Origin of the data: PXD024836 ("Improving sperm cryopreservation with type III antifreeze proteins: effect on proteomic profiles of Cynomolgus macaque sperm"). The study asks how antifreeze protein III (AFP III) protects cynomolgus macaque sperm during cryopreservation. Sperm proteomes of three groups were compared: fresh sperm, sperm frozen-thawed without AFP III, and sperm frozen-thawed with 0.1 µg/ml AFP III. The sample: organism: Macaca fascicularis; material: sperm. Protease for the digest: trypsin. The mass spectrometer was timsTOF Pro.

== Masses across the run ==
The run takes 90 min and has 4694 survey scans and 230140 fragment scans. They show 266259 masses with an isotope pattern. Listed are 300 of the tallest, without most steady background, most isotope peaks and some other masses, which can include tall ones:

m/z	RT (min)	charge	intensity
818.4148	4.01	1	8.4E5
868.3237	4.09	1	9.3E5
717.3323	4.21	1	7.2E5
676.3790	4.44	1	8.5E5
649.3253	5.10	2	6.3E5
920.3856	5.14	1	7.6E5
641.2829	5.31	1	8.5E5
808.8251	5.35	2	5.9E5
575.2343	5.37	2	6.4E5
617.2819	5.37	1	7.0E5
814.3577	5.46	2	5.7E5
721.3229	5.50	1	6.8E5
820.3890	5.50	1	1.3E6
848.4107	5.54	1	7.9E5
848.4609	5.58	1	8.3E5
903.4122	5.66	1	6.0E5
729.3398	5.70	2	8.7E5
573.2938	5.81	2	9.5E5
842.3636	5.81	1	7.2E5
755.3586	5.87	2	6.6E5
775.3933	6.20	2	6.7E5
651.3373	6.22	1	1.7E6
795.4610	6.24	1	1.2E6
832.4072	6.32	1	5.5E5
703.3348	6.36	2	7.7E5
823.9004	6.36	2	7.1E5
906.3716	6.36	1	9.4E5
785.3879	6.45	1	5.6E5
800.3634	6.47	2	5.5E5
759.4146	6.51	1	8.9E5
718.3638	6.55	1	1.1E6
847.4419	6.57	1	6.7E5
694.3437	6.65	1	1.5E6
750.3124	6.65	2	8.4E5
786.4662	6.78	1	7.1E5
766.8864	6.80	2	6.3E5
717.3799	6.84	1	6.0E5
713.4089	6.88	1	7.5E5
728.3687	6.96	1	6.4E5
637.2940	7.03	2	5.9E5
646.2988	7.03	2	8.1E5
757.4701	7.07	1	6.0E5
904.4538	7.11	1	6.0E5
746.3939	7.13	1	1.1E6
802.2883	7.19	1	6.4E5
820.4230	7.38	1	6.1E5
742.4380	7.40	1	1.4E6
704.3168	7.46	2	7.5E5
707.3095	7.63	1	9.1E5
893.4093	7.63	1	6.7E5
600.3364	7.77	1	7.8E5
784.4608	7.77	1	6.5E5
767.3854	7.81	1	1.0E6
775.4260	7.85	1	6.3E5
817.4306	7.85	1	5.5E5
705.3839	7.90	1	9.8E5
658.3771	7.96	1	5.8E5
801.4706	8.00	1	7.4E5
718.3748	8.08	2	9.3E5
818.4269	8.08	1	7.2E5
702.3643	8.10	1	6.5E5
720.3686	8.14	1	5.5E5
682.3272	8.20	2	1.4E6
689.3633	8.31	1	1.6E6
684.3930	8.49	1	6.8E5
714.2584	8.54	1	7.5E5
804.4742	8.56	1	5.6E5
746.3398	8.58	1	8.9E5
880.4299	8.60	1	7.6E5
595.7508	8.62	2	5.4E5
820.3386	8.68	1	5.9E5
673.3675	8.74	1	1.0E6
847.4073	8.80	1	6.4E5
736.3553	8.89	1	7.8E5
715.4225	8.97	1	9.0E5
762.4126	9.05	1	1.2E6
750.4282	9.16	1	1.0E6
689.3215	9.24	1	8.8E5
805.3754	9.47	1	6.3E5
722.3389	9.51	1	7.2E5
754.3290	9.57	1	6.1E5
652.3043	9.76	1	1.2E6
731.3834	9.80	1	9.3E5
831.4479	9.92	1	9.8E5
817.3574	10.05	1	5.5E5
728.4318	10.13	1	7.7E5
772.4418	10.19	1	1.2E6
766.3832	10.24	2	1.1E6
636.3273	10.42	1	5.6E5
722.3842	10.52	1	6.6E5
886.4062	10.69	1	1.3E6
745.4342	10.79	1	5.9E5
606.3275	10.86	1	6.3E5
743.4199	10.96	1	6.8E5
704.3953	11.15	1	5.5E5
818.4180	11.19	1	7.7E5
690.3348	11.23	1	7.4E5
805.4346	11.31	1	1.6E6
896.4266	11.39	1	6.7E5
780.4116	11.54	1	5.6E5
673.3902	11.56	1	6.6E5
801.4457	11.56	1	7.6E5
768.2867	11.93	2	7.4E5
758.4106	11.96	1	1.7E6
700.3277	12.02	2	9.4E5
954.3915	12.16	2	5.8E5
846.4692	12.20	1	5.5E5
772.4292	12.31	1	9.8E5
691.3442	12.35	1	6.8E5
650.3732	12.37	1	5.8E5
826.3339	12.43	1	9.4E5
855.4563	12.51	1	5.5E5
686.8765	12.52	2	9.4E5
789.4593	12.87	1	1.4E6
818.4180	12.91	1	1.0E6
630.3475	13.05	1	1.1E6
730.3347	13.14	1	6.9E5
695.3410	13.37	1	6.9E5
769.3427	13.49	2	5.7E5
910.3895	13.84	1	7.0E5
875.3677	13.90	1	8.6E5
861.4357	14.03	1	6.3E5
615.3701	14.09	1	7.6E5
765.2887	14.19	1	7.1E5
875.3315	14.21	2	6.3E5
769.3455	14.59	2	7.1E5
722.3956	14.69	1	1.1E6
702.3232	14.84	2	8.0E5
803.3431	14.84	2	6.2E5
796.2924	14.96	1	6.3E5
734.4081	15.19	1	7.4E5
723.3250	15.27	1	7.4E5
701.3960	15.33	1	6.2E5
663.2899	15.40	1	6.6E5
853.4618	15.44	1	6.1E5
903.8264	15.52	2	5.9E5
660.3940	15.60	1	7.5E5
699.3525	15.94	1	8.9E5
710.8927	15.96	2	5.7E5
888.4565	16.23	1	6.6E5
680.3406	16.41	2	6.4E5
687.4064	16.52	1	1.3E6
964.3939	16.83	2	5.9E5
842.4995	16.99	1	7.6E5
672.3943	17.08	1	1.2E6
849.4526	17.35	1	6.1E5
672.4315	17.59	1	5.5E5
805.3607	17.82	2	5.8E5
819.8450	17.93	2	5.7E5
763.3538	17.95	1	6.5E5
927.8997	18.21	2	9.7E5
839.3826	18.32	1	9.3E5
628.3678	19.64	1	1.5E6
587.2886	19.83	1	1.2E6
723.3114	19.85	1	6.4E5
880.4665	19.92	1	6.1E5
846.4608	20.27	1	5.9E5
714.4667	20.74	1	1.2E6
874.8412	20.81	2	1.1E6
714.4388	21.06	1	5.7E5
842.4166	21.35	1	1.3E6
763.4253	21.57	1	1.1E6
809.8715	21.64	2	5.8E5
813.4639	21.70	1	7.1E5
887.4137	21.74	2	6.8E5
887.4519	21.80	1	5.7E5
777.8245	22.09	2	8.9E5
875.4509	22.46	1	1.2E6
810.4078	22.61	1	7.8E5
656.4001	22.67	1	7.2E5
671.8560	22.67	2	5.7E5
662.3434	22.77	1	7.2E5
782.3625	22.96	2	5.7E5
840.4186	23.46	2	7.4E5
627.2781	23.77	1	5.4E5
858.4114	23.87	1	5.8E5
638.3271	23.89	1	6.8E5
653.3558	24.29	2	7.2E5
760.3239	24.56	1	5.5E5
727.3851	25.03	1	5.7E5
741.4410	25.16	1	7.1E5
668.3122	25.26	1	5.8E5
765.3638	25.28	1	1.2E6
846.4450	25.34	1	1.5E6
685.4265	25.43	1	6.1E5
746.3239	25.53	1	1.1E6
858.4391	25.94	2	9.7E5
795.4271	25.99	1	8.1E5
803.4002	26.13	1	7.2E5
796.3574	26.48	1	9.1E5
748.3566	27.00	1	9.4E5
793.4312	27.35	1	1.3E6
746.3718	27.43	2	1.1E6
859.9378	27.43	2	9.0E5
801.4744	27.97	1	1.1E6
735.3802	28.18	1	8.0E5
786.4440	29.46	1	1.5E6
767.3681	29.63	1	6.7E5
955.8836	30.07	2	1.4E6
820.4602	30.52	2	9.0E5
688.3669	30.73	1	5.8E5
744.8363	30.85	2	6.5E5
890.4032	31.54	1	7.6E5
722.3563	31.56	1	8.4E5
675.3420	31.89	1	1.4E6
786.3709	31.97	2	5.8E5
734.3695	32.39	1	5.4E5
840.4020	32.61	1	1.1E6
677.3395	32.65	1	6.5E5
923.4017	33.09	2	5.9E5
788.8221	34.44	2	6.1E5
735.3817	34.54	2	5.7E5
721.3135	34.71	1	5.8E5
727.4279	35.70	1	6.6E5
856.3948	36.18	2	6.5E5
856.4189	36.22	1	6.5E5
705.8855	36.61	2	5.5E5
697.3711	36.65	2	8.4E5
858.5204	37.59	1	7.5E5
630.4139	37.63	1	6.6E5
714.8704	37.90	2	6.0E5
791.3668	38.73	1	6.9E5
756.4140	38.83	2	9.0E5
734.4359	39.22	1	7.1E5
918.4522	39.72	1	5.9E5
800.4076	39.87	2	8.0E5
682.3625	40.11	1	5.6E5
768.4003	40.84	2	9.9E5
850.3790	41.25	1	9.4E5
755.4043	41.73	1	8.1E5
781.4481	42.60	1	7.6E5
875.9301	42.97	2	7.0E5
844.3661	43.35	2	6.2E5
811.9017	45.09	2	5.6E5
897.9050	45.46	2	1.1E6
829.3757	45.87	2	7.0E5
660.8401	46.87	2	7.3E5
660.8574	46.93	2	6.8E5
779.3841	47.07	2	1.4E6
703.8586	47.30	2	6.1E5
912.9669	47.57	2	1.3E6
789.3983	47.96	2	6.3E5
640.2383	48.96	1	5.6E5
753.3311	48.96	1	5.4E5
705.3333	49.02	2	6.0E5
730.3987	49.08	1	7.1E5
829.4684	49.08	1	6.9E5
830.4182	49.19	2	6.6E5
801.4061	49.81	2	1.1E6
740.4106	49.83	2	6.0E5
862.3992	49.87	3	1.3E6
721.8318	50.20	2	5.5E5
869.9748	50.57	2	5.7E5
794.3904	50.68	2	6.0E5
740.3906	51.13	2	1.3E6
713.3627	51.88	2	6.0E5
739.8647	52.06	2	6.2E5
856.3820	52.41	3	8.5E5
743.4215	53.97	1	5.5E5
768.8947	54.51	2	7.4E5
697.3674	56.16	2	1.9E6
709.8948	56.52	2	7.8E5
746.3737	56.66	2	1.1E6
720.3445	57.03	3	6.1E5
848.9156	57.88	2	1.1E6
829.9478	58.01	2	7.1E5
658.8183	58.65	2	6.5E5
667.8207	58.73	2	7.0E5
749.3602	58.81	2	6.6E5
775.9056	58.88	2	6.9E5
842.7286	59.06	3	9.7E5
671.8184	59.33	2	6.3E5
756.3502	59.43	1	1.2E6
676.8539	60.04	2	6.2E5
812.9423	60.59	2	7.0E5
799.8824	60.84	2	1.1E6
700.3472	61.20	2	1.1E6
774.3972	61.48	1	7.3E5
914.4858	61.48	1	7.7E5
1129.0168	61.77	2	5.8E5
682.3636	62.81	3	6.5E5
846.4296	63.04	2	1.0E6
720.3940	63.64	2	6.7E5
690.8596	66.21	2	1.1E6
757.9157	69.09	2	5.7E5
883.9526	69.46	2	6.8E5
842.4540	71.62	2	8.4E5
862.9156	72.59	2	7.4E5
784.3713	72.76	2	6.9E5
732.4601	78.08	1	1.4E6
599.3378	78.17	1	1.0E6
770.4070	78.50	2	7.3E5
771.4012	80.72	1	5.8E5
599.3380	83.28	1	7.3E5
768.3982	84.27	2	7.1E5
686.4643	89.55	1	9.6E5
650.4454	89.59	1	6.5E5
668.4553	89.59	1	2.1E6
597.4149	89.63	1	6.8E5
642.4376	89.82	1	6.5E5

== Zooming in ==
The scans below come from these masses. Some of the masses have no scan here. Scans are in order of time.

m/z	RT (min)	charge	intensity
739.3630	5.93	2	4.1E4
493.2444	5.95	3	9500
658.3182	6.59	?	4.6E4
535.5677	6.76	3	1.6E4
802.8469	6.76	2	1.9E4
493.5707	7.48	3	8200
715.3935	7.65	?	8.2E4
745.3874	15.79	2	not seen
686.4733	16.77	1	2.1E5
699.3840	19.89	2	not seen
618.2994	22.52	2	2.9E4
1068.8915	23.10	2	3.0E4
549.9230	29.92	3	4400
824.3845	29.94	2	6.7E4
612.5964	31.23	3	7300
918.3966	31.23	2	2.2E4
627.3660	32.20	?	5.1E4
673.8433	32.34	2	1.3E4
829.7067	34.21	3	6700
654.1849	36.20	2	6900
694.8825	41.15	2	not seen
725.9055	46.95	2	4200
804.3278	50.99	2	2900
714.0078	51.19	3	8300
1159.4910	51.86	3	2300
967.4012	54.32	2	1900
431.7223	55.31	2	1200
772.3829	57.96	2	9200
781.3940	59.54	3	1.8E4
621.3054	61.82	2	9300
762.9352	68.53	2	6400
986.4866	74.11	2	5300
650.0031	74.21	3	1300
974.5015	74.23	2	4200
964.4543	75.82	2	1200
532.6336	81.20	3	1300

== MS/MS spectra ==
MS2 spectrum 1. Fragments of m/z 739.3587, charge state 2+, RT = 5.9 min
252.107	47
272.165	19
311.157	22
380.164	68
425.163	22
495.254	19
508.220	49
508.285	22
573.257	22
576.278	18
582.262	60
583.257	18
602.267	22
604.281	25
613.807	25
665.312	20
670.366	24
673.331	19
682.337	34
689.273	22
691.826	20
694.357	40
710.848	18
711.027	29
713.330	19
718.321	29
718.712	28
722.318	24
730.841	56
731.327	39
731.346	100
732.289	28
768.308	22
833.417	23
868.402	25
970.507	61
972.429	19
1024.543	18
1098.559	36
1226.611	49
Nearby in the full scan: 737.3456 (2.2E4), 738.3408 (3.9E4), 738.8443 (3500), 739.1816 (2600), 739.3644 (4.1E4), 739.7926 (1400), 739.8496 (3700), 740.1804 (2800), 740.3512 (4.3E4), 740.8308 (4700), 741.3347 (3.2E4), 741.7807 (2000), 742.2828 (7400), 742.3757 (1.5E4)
First choice: NHQQIYGEHVPR
Confidence in the match: probable
Labelled peaks: 252.107 (b2); 272.165 (y2); 380.164 (b3); 508.220 (b4); 508.285 (y4); 604.281 (b5-NH3); 613.807 (y10^2); 673.331 (y11-H2O^2); 682.337 (y11^2); 694.357 (y6); 730.841 (parent-NH3^2); 970.507 (y8); 1098.559 (y9); 1226.611 (y10)

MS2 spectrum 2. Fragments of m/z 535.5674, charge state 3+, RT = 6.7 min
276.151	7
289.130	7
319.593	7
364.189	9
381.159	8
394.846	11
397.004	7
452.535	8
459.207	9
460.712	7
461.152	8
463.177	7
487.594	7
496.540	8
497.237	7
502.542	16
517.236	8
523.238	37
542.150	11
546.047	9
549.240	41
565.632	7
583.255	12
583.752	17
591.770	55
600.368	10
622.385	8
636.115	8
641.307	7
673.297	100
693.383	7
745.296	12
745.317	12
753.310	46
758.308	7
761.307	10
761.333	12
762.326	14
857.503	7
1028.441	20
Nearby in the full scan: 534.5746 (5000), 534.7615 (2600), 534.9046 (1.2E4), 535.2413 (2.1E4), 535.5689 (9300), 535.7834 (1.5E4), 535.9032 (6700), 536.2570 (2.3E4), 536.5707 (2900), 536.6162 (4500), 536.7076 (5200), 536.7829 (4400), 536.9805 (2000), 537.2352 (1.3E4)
First choice: VC[+57.0215]YHQRPDENMR
Confidence in the match: confident
Labelled peaks: 289.130 (y2-NH3); 381.159 (y6^2); 394.846 (y9^3); 459.207 (y7^2); 461.152 (internal C[+57.0215]YH); 497.237 (internal QRPD); 502.542 (y11^3); 523.238 (y8^2); 549.240 (y4); 583.255 (y9-NH3^2); 591.770 (y9^2); 673.297 (y10^2); 753.310 (y11^2); 761.333 (y6); 1028.441 (y8-NH3)

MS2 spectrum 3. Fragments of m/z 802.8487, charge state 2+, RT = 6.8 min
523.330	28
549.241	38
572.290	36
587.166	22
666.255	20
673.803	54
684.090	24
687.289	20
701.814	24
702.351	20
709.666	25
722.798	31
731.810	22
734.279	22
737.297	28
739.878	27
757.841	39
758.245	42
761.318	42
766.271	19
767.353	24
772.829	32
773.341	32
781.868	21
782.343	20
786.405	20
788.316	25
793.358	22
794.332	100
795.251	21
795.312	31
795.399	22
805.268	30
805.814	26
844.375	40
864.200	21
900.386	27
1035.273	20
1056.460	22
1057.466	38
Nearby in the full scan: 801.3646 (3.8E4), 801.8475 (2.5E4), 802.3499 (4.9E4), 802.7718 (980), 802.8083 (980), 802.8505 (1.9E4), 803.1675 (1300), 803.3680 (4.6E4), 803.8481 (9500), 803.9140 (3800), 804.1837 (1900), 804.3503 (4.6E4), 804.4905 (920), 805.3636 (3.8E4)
First choice: VC[+57.0215]YHQRPDENMR
Confidence in the match: unlikely
Labelled peaks: 549.241 (y4); 761.318 (y6); 794.332 (parent-NH3^2); 844.375 (b6); 900.386 (y7-NH3); 1056.460 (b8)

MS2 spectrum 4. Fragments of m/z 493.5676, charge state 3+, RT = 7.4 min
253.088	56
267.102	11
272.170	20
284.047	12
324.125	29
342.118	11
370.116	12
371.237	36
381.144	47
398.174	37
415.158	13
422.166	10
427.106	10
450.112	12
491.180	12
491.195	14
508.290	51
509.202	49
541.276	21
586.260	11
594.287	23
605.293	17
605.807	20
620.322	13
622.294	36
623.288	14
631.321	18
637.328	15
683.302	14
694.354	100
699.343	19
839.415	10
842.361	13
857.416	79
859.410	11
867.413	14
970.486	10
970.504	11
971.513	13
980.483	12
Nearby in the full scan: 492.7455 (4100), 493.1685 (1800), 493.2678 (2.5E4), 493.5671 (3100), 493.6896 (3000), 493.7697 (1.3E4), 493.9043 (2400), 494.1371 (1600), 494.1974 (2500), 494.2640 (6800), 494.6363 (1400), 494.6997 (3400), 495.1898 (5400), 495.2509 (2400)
Against scan 1, this peptide measures about 0.98 Da heavier. Recurring here: that scan's y2, y4, y6 and y8. Shifted by that mass: scan 1's b2 to 253.088, b3 to 381.144, b4 to 509.202.
First choice: N[+0.9840]HQQIYGEHVPR
Confidence in the match: confident
Labelled peaks: 253.088 (b2); 272.170 (y2); 324.125 (internal GEH); 371.237 (y3); 381.144 (b3); 491.195 (b4-H2O); 508.290 (y4); 509.202 (b4); 541.276 (y9-NH3^2); 605.293 (y10-NH3^2); 620.322 (y5-NH3); 622.294 (b5); 637.328 (y5); 694.354 (y6); 839.415 (y7-H2O); 842.361 (b7); 857.416 (y7); 970.504 (y8); 971.513 (y8 M+1)

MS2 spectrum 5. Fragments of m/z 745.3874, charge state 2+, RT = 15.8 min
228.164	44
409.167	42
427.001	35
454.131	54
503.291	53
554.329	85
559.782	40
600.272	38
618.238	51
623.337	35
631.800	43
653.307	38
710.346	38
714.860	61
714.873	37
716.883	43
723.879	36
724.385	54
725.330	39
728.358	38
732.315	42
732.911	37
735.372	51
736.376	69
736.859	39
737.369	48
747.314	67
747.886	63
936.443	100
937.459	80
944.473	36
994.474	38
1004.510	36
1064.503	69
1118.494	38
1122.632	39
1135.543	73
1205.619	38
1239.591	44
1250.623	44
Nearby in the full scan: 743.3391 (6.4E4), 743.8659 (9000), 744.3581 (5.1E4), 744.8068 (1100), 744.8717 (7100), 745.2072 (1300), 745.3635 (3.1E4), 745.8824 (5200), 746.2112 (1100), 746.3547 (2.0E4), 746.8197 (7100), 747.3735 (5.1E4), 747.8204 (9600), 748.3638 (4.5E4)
First choice: LQLAQSNMTKGQK[+43.0058]
Confidence in the match: unlikely
Other contenders: LQLAQSNMTK[+43.0058]GQK, unlikely
Positional isomers that this scan does not fully resolve.
Labelled peaks (first sequence): 503.291 (y4); 554.329 (b5); 623.337 (b6-H2O); 735.372 (y6); 736.376 (parent-H2O^2); 736.859 (parent-NH3^2); 936.443 (y8); 1064.503 (y9); 1118.494 (y10-NH3); 1135.543 (y10)

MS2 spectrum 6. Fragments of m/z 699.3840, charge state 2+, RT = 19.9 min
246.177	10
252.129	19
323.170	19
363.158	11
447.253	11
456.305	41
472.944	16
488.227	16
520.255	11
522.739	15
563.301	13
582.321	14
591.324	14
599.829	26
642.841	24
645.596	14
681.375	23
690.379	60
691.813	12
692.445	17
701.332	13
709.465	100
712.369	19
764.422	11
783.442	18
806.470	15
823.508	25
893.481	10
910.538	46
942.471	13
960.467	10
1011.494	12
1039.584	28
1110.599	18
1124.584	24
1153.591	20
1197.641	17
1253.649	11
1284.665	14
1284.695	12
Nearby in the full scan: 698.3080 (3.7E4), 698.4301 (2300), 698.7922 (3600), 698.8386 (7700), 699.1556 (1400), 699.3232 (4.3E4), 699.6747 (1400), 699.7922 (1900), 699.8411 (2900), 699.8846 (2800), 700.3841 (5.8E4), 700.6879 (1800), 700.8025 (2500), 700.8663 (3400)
First choice: LSSAESNPRPIVK
Confidence in the match: confident
Labelled peaks: 246.177 (y2); 447.253 (y8-NH3^2); 456.305 (y4); 488.227 (b5); 520.255 (b10^2); 642.841 (y12^2); 690.379 (parent-H2O^2); 692.445 (y6-NH3); 709.465 (y6); 806.470 (y7-NH3); 823.508 (y7); 910.538 (y8); 942.471 (b9); 1039.584 (y9); 1110.599 (y10); 1197.641 (y11); 1284.695 (y12)

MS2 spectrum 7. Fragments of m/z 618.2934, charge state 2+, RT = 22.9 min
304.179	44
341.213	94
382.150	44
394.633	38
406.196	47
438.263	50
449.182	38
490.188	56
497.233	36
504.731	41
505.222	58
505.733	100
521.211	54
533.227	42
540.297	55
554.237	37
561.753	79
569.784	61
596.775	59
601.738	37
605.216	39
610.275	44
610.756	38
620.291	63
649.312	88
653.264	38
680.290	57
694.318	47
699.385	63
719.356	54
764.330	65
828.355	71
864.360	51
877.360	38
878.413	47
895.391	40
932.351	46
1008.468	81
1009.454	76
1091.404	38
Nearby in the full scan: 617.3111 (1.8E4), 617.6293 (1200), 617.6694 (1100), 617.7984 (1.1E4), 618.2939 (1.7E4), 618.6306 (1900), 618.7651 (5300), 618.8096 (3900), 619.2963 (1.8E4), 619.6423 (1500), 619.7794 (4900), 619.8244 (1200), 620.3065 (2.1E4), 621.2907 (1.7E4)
First choice: INLMDKDDSGK
Confidence in the match: confident
Labelled peaks: 341.213 (b3); 406.196 (y4); 490.188 (internal MDKD); 504.731 (y9^2); 521.211 (y5); 561.753 (y10^2); 649.312 (y6); 764.330 (y7); 877.360 (y8-H2O); 895.391 (y8); 1008.468 (y9)

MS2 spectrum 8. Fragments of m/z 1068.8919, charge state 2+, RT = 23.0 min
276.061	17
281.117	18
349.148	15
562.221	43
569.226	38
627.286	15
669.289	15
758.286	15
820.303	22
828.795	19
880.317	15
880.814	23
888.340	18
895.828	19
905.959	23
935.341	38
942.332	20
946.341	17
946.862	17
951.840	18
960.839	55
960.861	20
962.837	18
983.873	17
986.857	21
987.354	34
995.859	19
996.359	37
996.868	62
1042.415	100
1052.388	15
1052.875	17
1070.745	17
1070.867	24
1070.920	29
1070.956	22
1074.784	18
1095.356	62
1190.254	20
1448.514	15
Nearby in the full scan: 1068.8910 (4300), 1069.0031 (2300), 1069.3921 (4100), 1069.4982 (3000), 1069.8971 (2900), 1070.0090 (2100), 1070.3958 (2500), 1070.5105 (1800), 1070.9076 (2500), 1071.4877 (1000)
First choice: GKDTC[+57.0215]EEDC[+57.0215]PGSTMGYMAQ
Confidence in the match: probable
Labelled peaks: 349.148 (y3); 562.221 (b5); 569.226 (y5); 820.303 (b7); 888.340 (y8); 935.341 (b8); 986.857 (b18-H2O^2); 987.354 (b18-NH3^2); 995.859 (b18^2); 996.359 (b18^2 M+1); 996.868 (b18^2 M+2); 1042.415 (y10); 1095.356 (b9)

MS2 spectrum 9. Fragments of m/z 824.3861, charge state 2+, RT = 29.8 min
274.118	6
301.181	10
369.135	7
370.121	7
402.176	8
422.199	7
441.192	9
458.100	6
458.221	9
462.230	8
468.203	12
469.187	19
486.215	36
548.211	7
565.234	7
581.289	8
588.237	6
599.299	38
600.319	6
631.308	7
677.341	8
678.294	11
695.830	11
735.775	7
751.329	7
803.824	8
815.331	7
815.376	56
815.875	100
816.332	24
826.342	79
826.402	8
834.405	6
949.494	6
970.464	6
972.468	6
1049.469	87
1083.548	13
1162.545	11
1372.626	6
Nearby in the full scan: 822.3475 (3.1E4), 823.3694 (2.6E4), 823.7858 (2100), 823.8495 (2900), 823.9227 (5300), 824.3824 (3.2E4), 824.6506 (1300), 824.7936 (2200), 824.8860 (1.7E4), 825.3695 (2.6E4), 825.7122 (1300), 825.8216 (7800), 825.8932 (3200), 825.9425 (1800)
First choice: QEEVIPHHSEWEK
Confidence in the match: confident
Labelled peaks: 369.135 (b3-H2O); 370.121 (b3-NH3); 458.221 (a4); 462.230 (y3); 468.203 (b4-H2O); 469.187 (b4-NH3); 486.215 (b4); 581.289 (b5-H2O); 599.299 (b5); 631.308 (y10^2); 678.294 (b11-NH3^2); 695.830 (y11^2); 751.329 (b12^2); 815.875 (parent-NH3^2); 970.464 (b8); 1049.469 (y8); 1162.545 (y9); 1372.626 (b11)

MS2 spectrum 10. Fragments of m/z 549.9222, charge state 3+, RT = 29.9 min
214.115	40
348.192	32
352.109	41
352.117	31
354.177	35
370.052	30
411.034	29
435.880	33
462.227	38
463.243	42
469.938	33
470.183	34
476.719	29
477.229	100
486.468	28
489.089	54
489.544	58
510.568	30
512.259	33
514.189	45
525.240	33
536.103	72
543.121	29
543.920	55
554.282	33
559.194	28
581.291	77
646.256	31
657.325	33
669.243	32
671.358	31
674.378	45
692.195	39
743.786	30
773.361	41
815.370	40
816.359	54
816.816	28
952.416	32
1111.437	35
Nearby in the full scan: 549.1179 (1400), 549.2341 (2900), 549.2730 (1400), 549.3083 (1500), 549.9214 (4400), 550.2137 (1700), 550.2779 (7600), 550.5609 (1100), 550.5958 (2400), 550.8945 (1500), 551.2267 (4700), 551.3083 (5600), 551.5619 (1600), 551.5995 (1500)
First choice: QEEVIPHHSEWEK
Confidence in the match: possible
Labelled peaks: 462.227 (y3); 476.719 (y7^2); 477.229 (b8-NH3^2); 525.240 (y8^2); 543.920 (parent-H2O^3); 581.291 (b5-H2O); 815.370 (y6); 952.416 (y7)

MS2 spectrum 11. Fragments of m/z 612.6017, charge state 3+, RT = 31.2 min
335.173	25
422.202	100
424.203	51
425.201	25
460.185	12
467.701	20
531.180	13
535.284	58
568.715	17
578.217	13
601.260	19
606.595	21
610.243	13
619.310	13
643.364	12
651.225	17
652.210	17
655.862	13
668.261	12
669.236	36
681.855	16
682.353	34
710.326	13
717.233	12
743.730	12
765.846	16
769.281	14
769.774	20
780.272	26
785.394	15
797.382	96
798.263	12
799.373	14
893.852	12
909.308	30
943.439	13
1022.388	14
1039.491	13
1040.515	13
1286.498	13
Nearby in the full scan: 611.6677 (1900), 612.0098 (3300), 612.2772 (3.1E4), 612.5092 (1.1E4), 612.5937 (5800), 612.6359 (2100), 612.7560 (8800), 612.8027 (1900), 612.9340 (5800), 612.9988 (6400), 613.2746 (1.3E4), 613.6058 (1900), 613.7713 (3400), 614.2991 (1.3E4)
First choice: QC[+57.0215]QDHQELDFISGMK
Confidence in the match: confident
Labelled peaks: 335.173 (y3); 422.202 (y4); 535.284 (y5); 568.715 (b9-H2O^2); 606.595 (parent-H2O^3); 651.225 (b5-H2O); 652.210 (b5-NH3); 669.236 (b5); 682.353 (y6); 710.326 (y12^2); 765.846 (y13-NH3^2); 780.272 (b6-NH3); 797.382 (y7); 909.308 (b7-NH3); 1022.388 (b8-NH3); 1039.491 (y9)

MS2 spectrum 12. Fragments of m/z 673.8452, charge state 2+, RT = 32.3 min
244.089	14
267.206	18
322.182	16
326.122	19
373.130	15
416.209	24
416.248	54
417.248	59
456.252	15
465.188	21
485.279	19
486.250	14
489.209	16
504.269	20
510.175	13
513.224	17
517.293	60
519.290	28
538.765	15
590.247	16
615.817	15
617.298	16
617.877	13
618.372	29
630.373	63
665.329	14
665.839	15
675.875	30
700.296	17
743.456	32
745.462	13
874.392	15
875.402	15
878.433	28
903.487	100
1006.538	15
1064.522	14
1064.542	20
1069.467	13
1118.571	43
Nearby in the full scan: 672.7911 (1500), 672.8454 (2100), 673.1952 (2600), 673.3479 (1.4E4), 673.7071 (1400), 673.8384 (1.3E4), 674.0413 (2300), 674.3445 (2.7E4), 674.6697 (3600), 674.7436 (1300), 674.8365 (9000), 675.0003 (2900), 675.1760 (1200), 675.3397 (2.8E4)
First choice: VENTC[+57.0215]IITPTAK
Confidence in the match: confident
Labelled peaks: 416.248 (y4); 489.209 (internal NTC[+57.0215]I); 517.293 (y5); 630.373 (y6); 665.329 (parent-NH3^2); 700.296 (b6-NH3); 743.456 (y7); 903.487 (y8); 1118.571 (y10)

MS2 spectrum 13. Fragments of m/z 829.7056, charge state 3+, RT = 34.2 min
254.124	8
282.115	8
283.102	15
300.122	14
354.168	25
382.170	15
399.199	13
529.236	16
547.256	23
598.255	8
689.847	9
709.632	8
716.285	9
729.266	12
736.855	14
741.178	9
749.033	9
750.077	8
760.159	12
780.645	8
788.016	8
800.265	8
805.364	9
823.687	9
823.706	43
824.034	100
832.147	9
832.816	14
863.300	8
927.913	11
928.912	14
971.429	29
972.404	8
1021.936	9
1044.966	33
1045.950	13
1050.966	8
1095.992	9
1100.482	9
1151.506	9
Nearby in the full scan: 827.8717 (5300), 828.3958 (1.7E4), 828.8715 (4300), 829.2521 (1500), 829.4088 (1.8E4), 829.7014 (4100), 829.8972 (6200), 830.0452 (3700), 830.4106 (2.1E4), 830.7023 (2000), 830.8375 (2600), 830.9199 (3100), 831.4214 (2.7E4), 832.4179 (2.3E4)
First choice: QGNVFSC[+57.0215]SVMHEALHNHYTQK
Confidence in the match: possible
Labelled peaks: 282.115 (b3-H2O); 283.102 (b3-NH3); 300.122 (b3); 382.170 (b4-NH3); 399.199 (b4); 529.236 (b5-NH3); 823.706 (parent-H2O^3); 824.034 (parent-NH3^3); 927.913 (y15^2); 971.429 (y16^2); 1044.966 (y17^2); 1151.506 (y19^2)

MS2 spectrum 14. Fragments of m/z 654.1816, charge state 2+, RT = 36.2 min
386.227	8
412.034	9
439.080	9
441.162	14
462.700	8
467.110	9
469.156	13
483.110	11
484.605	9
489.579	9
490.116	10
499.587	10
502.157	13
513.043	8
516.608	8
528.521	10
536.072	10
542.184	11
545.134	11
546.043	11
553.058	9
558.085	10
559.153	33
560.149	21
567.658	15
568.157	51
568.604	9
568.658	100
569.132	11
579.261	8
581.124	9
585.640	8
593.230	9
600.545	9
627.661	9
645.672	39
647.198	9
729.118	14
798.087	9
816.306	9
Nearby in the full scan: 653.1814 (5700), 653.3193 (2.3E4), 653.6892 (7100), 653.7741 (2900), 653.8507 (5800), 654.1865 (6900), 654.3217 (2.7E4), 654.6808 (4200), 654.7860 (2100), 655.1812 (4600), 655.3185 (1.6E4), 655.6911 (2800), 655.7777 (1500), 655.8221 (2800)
First choice: none found

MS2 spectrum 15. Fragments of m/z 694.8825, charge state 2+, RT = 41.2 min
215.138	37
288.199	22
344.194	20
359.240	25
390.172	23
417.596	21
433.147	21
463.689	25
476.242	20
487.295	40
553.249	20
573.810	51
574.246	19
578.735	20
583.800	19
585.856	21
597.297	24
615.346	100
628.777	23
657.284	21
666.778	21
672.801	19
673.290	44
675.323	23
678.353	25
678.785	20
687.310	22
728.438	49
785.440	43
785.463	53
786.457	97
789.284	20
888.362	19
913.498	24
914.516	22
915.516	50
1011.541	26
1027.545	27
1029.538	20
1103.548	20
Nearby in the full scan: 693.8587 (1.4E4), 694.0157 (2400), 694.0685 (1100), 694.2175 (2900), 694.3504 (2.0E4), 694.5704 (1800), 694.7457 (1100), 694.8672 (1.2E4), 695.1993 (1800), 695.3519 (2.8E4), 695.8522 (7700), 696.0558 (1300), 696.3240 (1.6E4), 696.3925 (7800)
First choice: LTFNQGIQQALR
Confidence in the match: confident
Labelled peaks: 215.138 (b2); 288.199 (y2); 344.194 (b3-H2O); 359.240 (y3); 390.172 (internal FNQ); 476.242 (b4); 487.295 (y4); 615.346 (y5); 728.438 (y6); 785.463 (y7); 913.498 (y8); 1027.545 (y9)

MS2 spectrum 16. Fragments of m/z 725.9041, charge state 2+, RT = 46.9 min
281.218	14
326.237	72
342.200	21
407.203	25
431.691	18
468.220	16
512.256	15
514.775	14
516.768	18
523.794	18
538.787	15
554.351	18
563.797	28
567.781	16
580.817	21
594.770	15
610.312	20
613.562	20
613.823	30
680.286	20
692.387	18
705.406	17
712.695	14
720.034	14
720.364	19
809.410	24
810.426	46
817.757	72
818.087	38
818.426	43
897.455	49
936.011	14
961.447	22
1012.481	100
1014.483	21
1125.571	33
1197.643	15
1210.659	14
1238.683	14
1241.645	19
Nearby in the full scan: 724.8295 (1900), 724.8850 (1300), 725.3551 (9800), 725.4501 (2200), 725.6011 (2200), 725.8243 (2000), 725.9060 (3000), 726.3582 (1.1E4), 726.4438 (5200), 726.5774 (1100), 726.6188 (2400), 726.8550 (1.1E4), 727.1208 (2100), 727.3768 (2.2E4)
First choice: IVLLDSSLEYK[+43.0058]K
Confidence in the match: possible
Other contenders: IVLLDSSLEYKK[+43.0058], unlikely
Positional isomers that this scan does not fully resolve.
Labelled peaks (first sequence): 326.237 (b3); 342.200 (internal LLD); 554.351 (b5); 610.312 (y4); 810.426 (y6); 897.455 (y7); 1012.481 (y8); 1125.571 (y9)

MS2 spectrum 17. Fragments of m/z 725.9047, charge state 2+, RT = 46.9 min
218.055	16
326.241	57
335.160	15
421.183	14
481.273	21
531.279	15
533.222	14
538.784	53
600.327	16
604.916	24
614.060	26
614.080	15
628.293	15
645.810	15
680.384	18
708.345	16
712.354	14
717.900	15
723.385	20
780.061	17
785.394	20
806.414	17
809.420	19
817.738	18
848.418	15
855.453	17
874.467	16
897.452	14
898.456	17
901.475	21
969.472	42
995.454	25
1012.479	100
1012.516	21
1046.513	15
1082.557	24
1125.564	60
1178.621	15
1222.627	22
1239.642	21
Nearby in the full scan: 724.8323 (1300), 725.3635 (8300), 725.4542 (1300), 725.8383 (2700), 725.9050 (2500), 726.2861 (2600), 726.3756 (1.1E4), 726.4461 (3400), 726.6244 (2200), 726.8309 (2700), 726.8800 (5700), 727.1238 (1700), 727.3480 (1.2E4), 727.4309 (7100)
First choice: IVLLDSSLEYK[+43.0058]K
Confidence in the match: unlikely
Other contenders: IVLLDSSLEYKK[+43.0058], unlikely
Positional isomers that this scan does not fully resolve.
Labelled peaks (first sequence): 326.241 (b3); 481.273 (y3); 723.385 (y5); 897.452 (y7); 995.454 (y8-NH3); 1012.479 (y8); 1125.564 (y9)

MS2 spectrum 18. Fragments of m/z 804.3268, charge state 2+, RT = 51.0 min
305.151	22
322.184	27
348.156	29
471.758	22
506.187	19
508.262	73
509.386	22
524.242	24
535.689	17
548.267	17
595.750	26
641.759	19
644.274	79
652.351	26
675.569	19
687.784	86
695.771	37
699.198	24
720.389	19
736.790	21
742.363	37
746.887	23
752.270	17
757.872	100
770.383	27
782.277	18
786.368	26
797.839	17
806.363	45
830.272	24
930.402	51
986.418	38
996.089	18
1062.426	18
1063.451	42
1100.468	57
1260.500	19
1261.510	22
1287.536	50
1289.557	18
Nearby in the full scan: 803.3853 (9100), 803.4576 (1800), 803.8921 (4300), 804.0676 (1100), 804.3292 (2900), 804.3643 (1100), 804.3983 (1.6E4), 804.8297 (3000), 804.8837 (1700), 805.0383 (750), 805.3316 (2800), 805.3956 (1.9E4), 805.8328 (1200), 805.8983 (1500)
First choice: FAEC[+57.0215]NDESFWFR
Confidence in the match: confident
Labelled peaks: 322.184 (y2); 348.156 (b3); 508.262 (y3); 742.363 (y5); 986.418 (y7); 1100.468 (y8); 1260.500 (y9); 1261.510 (y9 M+1)

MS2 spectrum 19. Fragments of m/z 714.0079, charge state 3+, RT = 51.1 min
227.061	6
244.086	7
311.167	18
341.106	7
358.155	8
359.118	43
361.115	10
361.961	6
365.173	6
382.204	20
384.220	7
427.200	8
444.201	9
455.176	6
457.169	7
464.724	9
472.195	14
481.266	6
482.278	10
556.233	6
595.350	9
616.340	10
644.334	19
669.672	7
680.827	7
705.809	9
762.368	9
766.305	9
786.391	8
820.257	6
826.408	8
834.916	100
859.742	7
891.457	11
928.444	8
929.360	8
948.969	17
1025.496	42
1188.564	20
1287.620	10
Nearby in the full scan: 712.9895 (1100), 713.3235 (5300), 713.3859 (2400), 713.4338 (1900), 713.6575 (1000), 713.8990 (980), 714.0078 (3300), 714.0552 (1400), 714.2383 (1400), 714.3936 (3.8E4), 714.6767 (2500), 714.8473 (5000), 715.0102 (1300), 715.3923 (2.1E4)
First choice: NEDIPNVAVYPHN[+0.9840]GMIDLK
Confidence in the match: likely
Labelled peaks: 227.061 (b2-NH3); 244.086 (b2); 311.167 (internal PNV); 341.106 (b3-H2O); 358.155 (internal EDI); 359.118 (b3); 382.204 (internal PNVA); 384.220 (internal NVAV); 444.201 (a4); 455.176 (b4-NH3); 464.724 (y8^2); 472.195 (b4); 644.334 (internal PNVAVY); 786.391 (y14^2); 826.408 (y15-NH3^2); 834.916 (y15^2); 891.457 (y16^2); 928.444 (y8); 948.969 (y17^2); 1025.496 (y9); 1188.564 (y10); 1287.620 (y11)

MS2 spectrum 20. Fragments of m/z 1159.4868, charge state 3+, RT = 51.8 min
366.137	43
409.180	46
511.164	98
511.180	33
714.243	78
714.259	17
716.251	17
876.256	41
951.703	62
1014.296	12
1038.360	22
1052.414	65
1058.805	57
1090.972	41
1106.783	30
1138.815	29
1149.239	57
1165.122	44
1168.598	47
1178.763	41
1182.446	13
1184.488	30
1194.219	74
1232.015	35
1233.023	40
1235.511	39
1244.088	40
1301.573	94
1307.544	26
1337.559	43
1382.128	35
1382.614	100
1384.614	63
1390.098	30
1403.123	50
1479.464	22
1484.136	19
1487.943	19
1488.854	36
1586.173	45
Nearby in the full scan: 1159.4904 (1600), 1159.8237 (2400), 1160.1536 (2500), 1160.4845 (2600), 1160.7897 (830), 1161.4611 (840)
First choice: unknown

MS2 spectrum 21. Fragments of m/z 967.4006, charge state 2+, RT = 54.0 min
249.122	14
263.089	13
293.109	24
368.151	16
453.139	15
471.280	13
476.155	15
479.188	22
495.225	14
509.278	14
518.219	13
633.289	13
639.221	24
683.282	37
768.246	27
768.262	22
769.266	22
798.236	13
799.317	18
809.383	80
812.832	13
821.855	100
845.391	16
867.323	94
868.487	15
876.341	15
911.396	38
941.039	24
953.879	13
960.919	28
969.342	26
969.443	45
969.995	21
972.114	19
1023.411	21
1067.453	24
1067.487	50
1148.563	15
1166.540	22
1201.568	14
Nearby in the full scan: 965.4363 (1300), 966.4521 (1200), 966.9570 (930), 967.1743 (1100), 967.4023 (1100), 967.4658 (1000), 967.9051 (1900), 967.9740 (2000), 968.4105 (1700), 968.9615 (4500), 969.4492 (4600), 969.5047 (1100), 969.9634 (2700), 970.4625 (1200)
First choice: YEWC[+57.0215]EVGVLDYDEEK
Confidence in the match: confident
Labelled peaks: 293.109 (b2); 476.155 (internal EWC[+57.0215]); 479.188 (b3); 639.221 (b4); 683.282 (y5); 768.262 (b5); 812.832 (y13-NH3^2); 867.323 (b6); 911.396 (y7); 1023.411 (b8); 1067.487 (y9); 1148.563 (y10-H2O); 1166.540 (y10)

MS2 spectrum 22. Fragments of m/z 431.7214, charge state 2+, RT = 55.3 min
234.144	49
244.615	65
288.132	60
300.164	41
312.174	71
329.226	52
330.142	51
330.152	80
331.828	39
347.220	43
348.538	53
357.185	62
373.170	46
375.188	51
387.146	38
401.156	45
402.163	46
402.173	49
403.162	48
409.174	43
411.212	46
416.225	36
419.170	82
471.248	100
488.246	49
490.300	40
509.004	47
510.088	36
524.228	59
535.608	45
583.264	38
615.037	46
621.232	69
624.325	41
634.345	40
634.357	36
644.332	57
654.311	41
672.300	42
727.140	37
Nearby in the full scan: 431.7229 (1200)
First choice: PMTWLSK
Confidence in the match: unlikely
Labelled peaks: 234.144 (y2); 330.152 (b3); 634.357 (y5)

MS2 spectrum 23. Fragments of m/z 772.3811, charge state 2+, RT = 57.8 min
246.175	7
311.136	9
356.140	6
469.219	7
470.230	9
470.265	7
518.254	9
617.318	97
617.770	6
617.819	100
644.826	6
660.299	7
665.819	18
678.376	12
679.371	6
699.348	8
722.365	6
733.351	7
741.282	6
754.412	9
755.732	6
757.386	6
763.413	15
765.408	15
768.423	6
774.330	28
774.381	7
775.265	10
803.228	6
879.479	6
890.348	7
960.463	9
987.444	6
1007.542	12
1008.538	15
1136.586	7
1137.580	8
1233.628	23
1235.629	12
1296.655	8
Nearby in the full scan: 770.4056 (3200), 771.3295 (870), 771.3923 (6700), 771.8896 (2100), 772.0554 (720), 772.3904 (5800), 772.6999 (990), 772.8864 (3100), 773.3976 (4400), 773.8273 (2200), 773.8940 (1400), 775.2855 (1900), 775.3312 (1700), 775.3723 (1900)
First choice: FYPEEISSMVLTK
Confidence in the match: probable
Labelled peaks: 311.136 (b2); 356.140 (internal PEE); 617.318 (y11^2); 617.819 (y11^2 M+1); 678.376 (y6); 765.408 (y7); 1007.542 (y9); 1008.538 (y9 M+1); 1136.586 (y10); 1137.580 (y10 M+1); 1233.628 (y11)

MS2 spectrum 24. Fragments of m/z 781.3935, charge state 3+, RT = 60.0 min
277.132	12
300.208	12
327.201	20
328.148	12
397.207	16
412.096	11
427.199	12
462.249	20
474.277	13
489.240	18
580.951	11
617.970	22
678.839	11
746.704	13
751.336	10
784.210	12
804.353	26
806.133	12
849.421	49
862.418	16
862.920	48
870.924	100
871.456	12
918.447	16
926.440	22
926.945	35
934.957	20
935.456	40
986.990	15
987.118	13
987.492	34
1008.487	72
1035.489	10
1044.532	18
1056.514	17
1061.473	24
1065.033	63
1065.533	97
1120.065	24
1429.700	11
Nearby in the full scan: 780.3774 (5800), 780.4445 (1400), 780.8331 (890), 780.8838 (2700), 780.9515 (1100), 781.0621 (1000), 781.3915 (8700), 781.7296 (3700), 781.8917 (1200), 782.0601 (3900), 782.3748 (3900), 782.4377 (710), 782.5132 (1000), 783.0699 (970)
First choice: NVIFQPVAELK[+43.0058]QQTDFEHR
Confidence in the match: unlikely
Labelled peaks: 327.201 (b3); 397.207 (internal PVAE); 474.277 (b4); 804.353 (y6); 862.418 (y14-NH3^2); 870.924 (y14^2); 926.440 (y15-NH3^2); 926.945 (y15-NH3^2 M+1); 934.957 (y15^2); 935.456 (y15^2 M+1); 1008.487 (y16^2); 1056.514 (y17-NH3^2); 1065.033 (y17^2); 1065.533 (y17^2 M+1)

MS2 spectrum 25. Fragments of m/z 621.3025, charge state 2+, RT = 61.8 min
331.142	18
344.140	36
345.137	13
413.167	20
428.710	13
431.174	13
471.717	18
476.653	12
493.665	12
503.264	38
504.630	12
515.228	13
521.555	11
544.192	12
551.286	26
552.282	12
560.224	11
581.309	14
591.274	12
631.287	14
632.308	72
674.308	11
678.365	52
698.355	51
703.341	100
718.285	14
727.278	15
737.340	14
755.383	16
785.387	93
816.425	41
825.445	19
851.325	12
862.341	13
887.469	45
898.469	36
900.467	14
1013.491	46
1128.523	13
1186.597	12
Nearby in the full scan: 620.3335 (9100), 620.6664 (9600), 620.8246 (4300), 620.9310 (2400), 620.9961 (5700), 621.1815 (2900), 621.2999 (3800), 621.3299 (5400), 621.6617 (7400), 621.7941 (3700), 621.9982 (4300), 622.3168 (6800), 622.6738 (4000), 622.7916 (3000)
First choice: IDDLSFYVNR
Confidence in the match: confident
Labelled peaks: 344.140 (b3); 431.174 (internal DDLS); 551.286 (y4); 698.355 (y5); 785.387 (y6); 898.469 (y7); 1013.491 (y8); 1128.523 (y9)

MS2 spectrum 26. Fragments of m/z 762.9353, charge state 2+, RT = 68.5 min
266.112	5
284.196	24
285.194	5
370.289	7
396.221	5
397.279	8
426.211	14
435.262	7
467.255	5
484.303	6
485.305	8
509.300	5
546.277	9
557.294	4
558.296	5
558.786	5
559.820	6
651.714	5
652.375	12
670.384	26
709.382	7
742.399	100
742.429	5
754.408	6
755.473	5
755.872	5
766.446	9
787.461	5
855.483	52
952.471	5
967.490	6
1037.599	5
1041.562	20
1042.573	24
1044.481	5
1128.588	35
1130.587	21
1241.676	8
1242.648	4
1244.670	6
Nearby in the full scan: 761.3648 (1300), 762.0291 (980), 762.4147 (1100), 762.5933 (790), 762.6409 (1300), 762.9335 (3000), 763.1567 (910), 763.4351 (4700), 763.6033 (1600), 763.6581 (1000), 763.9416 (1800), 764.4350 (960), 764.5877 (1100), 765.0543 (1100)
First choice: GLIISWIPVQAAEK
Confidence in the match: probable
Labelled peaks: 284.196 (b3); 396.221 (internal PVQA); 397.279 (b4); 467.255 (internal PVQAA); 484.303 (b5); 546.277 (y5); 652.375 (b6-H2O); 670.384 (b6); 742.399 (y7); 855.483 (y8); 1041.562 (y9); 1042.573 (y9 M+1); 1128.588 (y10); 1241.676 (y11)

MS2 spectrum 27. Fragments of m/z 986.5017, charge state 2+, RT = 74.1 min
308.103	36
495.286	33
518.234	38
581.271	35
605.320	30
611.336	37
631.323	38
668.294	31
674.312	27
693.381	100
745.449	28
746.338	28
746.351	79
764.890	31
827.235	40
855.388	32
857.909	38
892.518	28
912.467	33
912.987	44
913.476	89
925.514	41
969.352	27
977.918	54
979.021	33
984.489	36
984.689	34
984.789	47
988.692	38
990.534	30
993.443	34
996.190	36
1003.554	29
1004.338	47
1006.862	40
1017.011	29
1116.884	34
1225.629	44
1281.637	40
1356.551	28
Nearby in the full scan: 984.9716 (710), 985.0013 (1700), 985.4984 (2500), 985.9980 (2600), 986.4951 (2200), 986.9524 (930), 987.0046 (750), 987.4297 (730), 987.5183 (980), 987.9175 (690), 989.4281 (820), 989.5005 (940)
First choice: FPLC[+57.0215]IDPQQQALNWIK as its M+1 isotope
Confidence in the match: possible
Labelled peaks: 518.234 (b4); 631.323 (b5); 746.351 (b6); 912.467 (y15^2)

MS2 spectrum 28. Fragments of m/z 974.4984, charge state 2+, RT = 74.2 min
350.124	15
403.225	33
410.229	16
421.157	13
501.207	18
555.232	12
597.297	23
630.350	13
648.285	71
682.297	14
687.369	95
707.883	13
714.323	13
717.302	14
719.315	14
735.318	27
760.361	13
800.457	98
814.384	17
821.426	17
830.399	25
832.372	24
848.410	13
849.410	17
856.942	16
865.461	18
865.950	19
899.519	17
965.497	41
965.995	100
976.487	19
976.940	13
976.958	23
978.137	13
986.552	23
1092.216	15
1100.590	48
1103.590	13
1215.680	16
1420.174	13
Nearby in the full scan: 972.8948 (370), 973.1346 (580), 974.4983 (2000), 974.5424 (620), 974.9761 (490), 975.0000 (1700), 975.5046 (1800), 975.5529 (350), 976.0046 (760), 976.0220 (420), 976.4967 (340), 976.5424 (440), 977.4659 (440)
First choice: AFSDLNSINSVLGGGILDR
Confidence in the match: confident
Labelled peaks: 403.225 (y3); 630.350 (y6); 648.285 (b6); 687.369 (y7); 707.883 (y14^2); 717.302 (b7-H2O); 735.318 (b7); 800.457 (y8); 830.399 (b8-H2O); 848.410 (b8); 856.942 (y17-NH3^2); 865.461 (y17^2); 899.519 (y9); 965.497 (parent-H2O^2); 965.995 (parent-NH3^2); 986.552 (y10); 1100.590 (y11)

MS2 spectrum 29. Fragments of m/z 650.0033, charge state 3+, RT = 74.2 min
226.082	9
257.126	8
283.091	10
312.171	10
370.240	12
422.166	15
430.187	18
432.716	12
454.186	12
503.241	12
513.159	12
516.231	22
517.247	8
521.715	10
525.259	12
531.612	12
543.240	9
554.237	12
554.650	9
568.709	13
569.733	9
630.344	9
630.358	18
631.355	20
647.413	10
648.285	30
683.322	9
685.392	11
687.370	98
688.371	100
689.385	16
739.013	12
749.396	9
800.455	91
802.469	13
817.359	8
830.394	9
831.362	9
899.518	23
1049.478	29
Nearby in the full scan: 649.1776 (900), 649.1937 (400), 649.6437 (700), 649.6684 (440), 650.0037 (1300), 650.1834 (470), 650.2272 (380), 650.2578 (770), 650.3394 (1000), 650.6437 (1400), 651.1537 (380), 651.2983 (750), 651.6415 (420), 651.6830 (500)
Same neutral mass as scan 28, in a different charge state and at about the same time. The peaks in common include that scan's b6, y6, y7, y8 and y9.
First choice: AFSDLNSINSVLGGGILDR
Confidence in the match: possible
Labelled peaks: 430.187 (internal SDLN); 630.358 (y6); 648.285 (b6); 687.370 (y7); 800.455 (y8); 830.394 (b8-H2O); 899.518 (y9); 1049.478 (b10)

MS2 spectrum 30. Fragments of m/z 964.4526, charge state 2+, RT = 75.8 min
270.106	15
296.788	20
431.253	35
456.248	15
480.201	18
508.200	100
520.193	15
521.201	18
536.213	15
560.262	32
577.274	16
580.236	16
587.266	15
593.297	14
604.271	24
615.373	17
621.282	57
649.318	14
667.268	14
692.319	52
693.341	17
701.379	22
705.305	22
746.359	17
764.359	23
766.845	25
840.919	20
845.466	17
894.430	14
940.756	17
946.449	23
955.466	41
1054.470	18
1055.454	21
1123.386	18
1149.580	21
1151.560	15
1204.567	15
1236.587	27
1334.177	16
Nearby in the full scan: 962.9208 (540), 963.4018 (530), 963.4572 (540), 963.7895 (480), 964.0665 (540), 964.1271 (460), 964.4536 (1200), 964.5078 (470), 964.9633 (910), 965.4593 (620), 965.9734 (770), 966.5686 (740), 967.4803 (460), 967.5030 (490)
First choice: SYEGALASFEEEIAQVGK
Confidence in the match: probable
Labelled peaks: 431.253 (y4); 480.201 (a5); 508.200 (b5); 615.373 (y6); 621.282 (b6); 692.319 (b7); 955.466 (parent-H2O^2); 1055.454 (b10); 1149.580 (y10); 1236.587 (y11)

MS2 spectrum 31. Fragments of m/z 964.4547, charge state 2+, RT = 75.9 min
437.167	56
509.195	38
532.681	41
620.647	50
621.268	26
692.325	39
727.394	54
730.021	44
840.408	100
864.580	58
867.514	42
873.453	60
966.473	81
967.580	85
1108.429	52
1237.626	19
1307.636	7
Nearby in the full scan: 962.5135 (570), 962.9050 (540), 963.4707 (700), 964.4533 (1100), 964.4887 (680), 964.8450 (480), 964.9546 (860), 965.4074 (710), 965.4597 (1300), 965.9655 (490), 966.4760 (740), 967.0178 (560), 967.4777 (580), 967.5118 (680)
First choice: SYEGALASFEEEIAQVGK
Confidence in the match: possible
Labelled peaks: 437.167 (b4); 692.325 (b7); 727.394 (y7-NH3); 873.453 (y8); 1307.636 (y12)

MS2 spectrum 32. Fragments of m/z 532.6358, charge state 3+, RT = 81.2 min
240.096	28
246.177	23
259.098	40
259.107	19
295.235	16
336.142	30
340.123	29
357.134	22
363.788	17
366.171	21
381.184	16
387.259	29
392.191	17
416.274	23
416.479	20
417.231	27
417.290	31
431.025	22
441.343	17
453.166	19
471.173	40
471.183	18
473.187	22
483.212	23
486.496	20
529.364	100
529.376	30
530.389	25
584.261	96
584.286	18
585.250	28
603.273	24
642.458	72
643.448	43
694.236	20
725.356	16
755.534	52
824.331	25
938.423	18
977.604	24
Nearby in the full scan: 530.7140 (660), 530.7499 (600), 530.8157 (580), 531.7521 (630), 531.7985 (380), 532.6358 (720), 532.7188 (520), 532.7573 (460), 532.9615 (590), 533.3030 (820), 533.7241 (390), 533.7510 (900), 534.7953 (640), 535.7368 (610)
First choice: [-18.0106]-ETSGNLEQLLLAVVK
Confidence in the match: likely
Labelled peaks: 246.177 (y2); 357.134 (b4); 453.166 (b5-H2O); 471.183 (b5); 529.376 (y5); 584.261 (b6); 642.458 (y6); 755.534 (y7); 824.331 (b8-NH3)

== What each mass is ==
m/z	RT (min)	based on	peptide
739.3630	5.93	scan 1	NHQQIYGEHVPR
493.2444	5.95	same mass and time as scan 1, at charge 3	NHQQIYGEHVPR
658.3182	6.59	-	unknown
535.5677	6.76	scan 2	VC[+57.0215]YHQRPDENMR
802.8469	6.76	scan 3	VC[+57.0215]YHQRPDENMR (only a guess)
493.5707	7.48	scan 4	N[+0.9840]HQQIYGEHVPR
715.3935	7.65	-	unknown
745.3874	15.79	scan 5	LQLAQSNMTKGQK[+43.0058] (only a guess)
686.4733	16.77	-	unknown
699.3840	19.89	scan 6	LSSAESNPRPIVK
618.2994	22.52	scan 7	INLMDKDDSGK
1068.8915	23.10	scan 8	GKDTC[+57.0215]EEDC[+57.0215]PGSTMGYMAQ
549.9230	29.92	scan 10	QEEVIPHHSEWEK (uncertain)
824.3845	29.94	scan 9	QEEVIPHHSEWEK
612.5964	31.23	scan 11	QC[+57.0215]QDHQELDFISGMK
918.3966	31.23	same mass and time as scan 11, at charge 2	QC[+57.0215]QDHQELDFISGMK
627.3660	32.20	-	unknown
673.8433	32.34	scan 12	VENTC[+57.0215]IITPTAK
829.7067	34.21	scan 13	QGNVFSC[+57.0215]SVMHEALHNHYTQK (uncertain)
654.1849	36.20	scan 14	unknown
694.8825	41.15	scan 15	LTFNQGIQQALR
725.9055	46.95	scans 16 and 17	IVLLDSSLEYK[+43.0058]K (site uncertain)
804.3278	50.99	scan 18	FAEC[+57.0215]NDESFWFR
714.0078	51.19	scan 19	NEDIPNVAVYPHN[+0.9840]GMIDLK (uncertain)
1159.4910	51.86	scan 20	unknown
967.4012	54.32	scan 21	YEWC[+57.0215]EVGVLDYDEEK
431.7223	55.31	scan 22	PMTWLSK (only a guess)
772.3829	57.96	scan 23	FYPEEISSMVLTK
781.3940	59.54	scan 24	NVIFQPVAELK[+43.0058]QQTDFEHR (only a guess)
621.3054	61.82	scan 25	IDDLSFYVNR
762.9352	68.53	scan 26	GLIISWIPVQAAEK
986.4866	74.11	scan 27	FPLC[+57.0215]IDPQQQALNWIK as its M+1 isotope (uncertain)
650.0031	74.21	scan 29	AFSDLNSINSVLGGGILDR (uncertain)
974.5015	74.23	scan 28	AFSDLNSINSVLGGGILDR
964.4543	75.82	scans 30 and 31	SYEGALASFEEEIAQVGK
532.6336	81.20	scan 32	[-18.0106]-ETSGNLEQLLLAVVK (uncertain)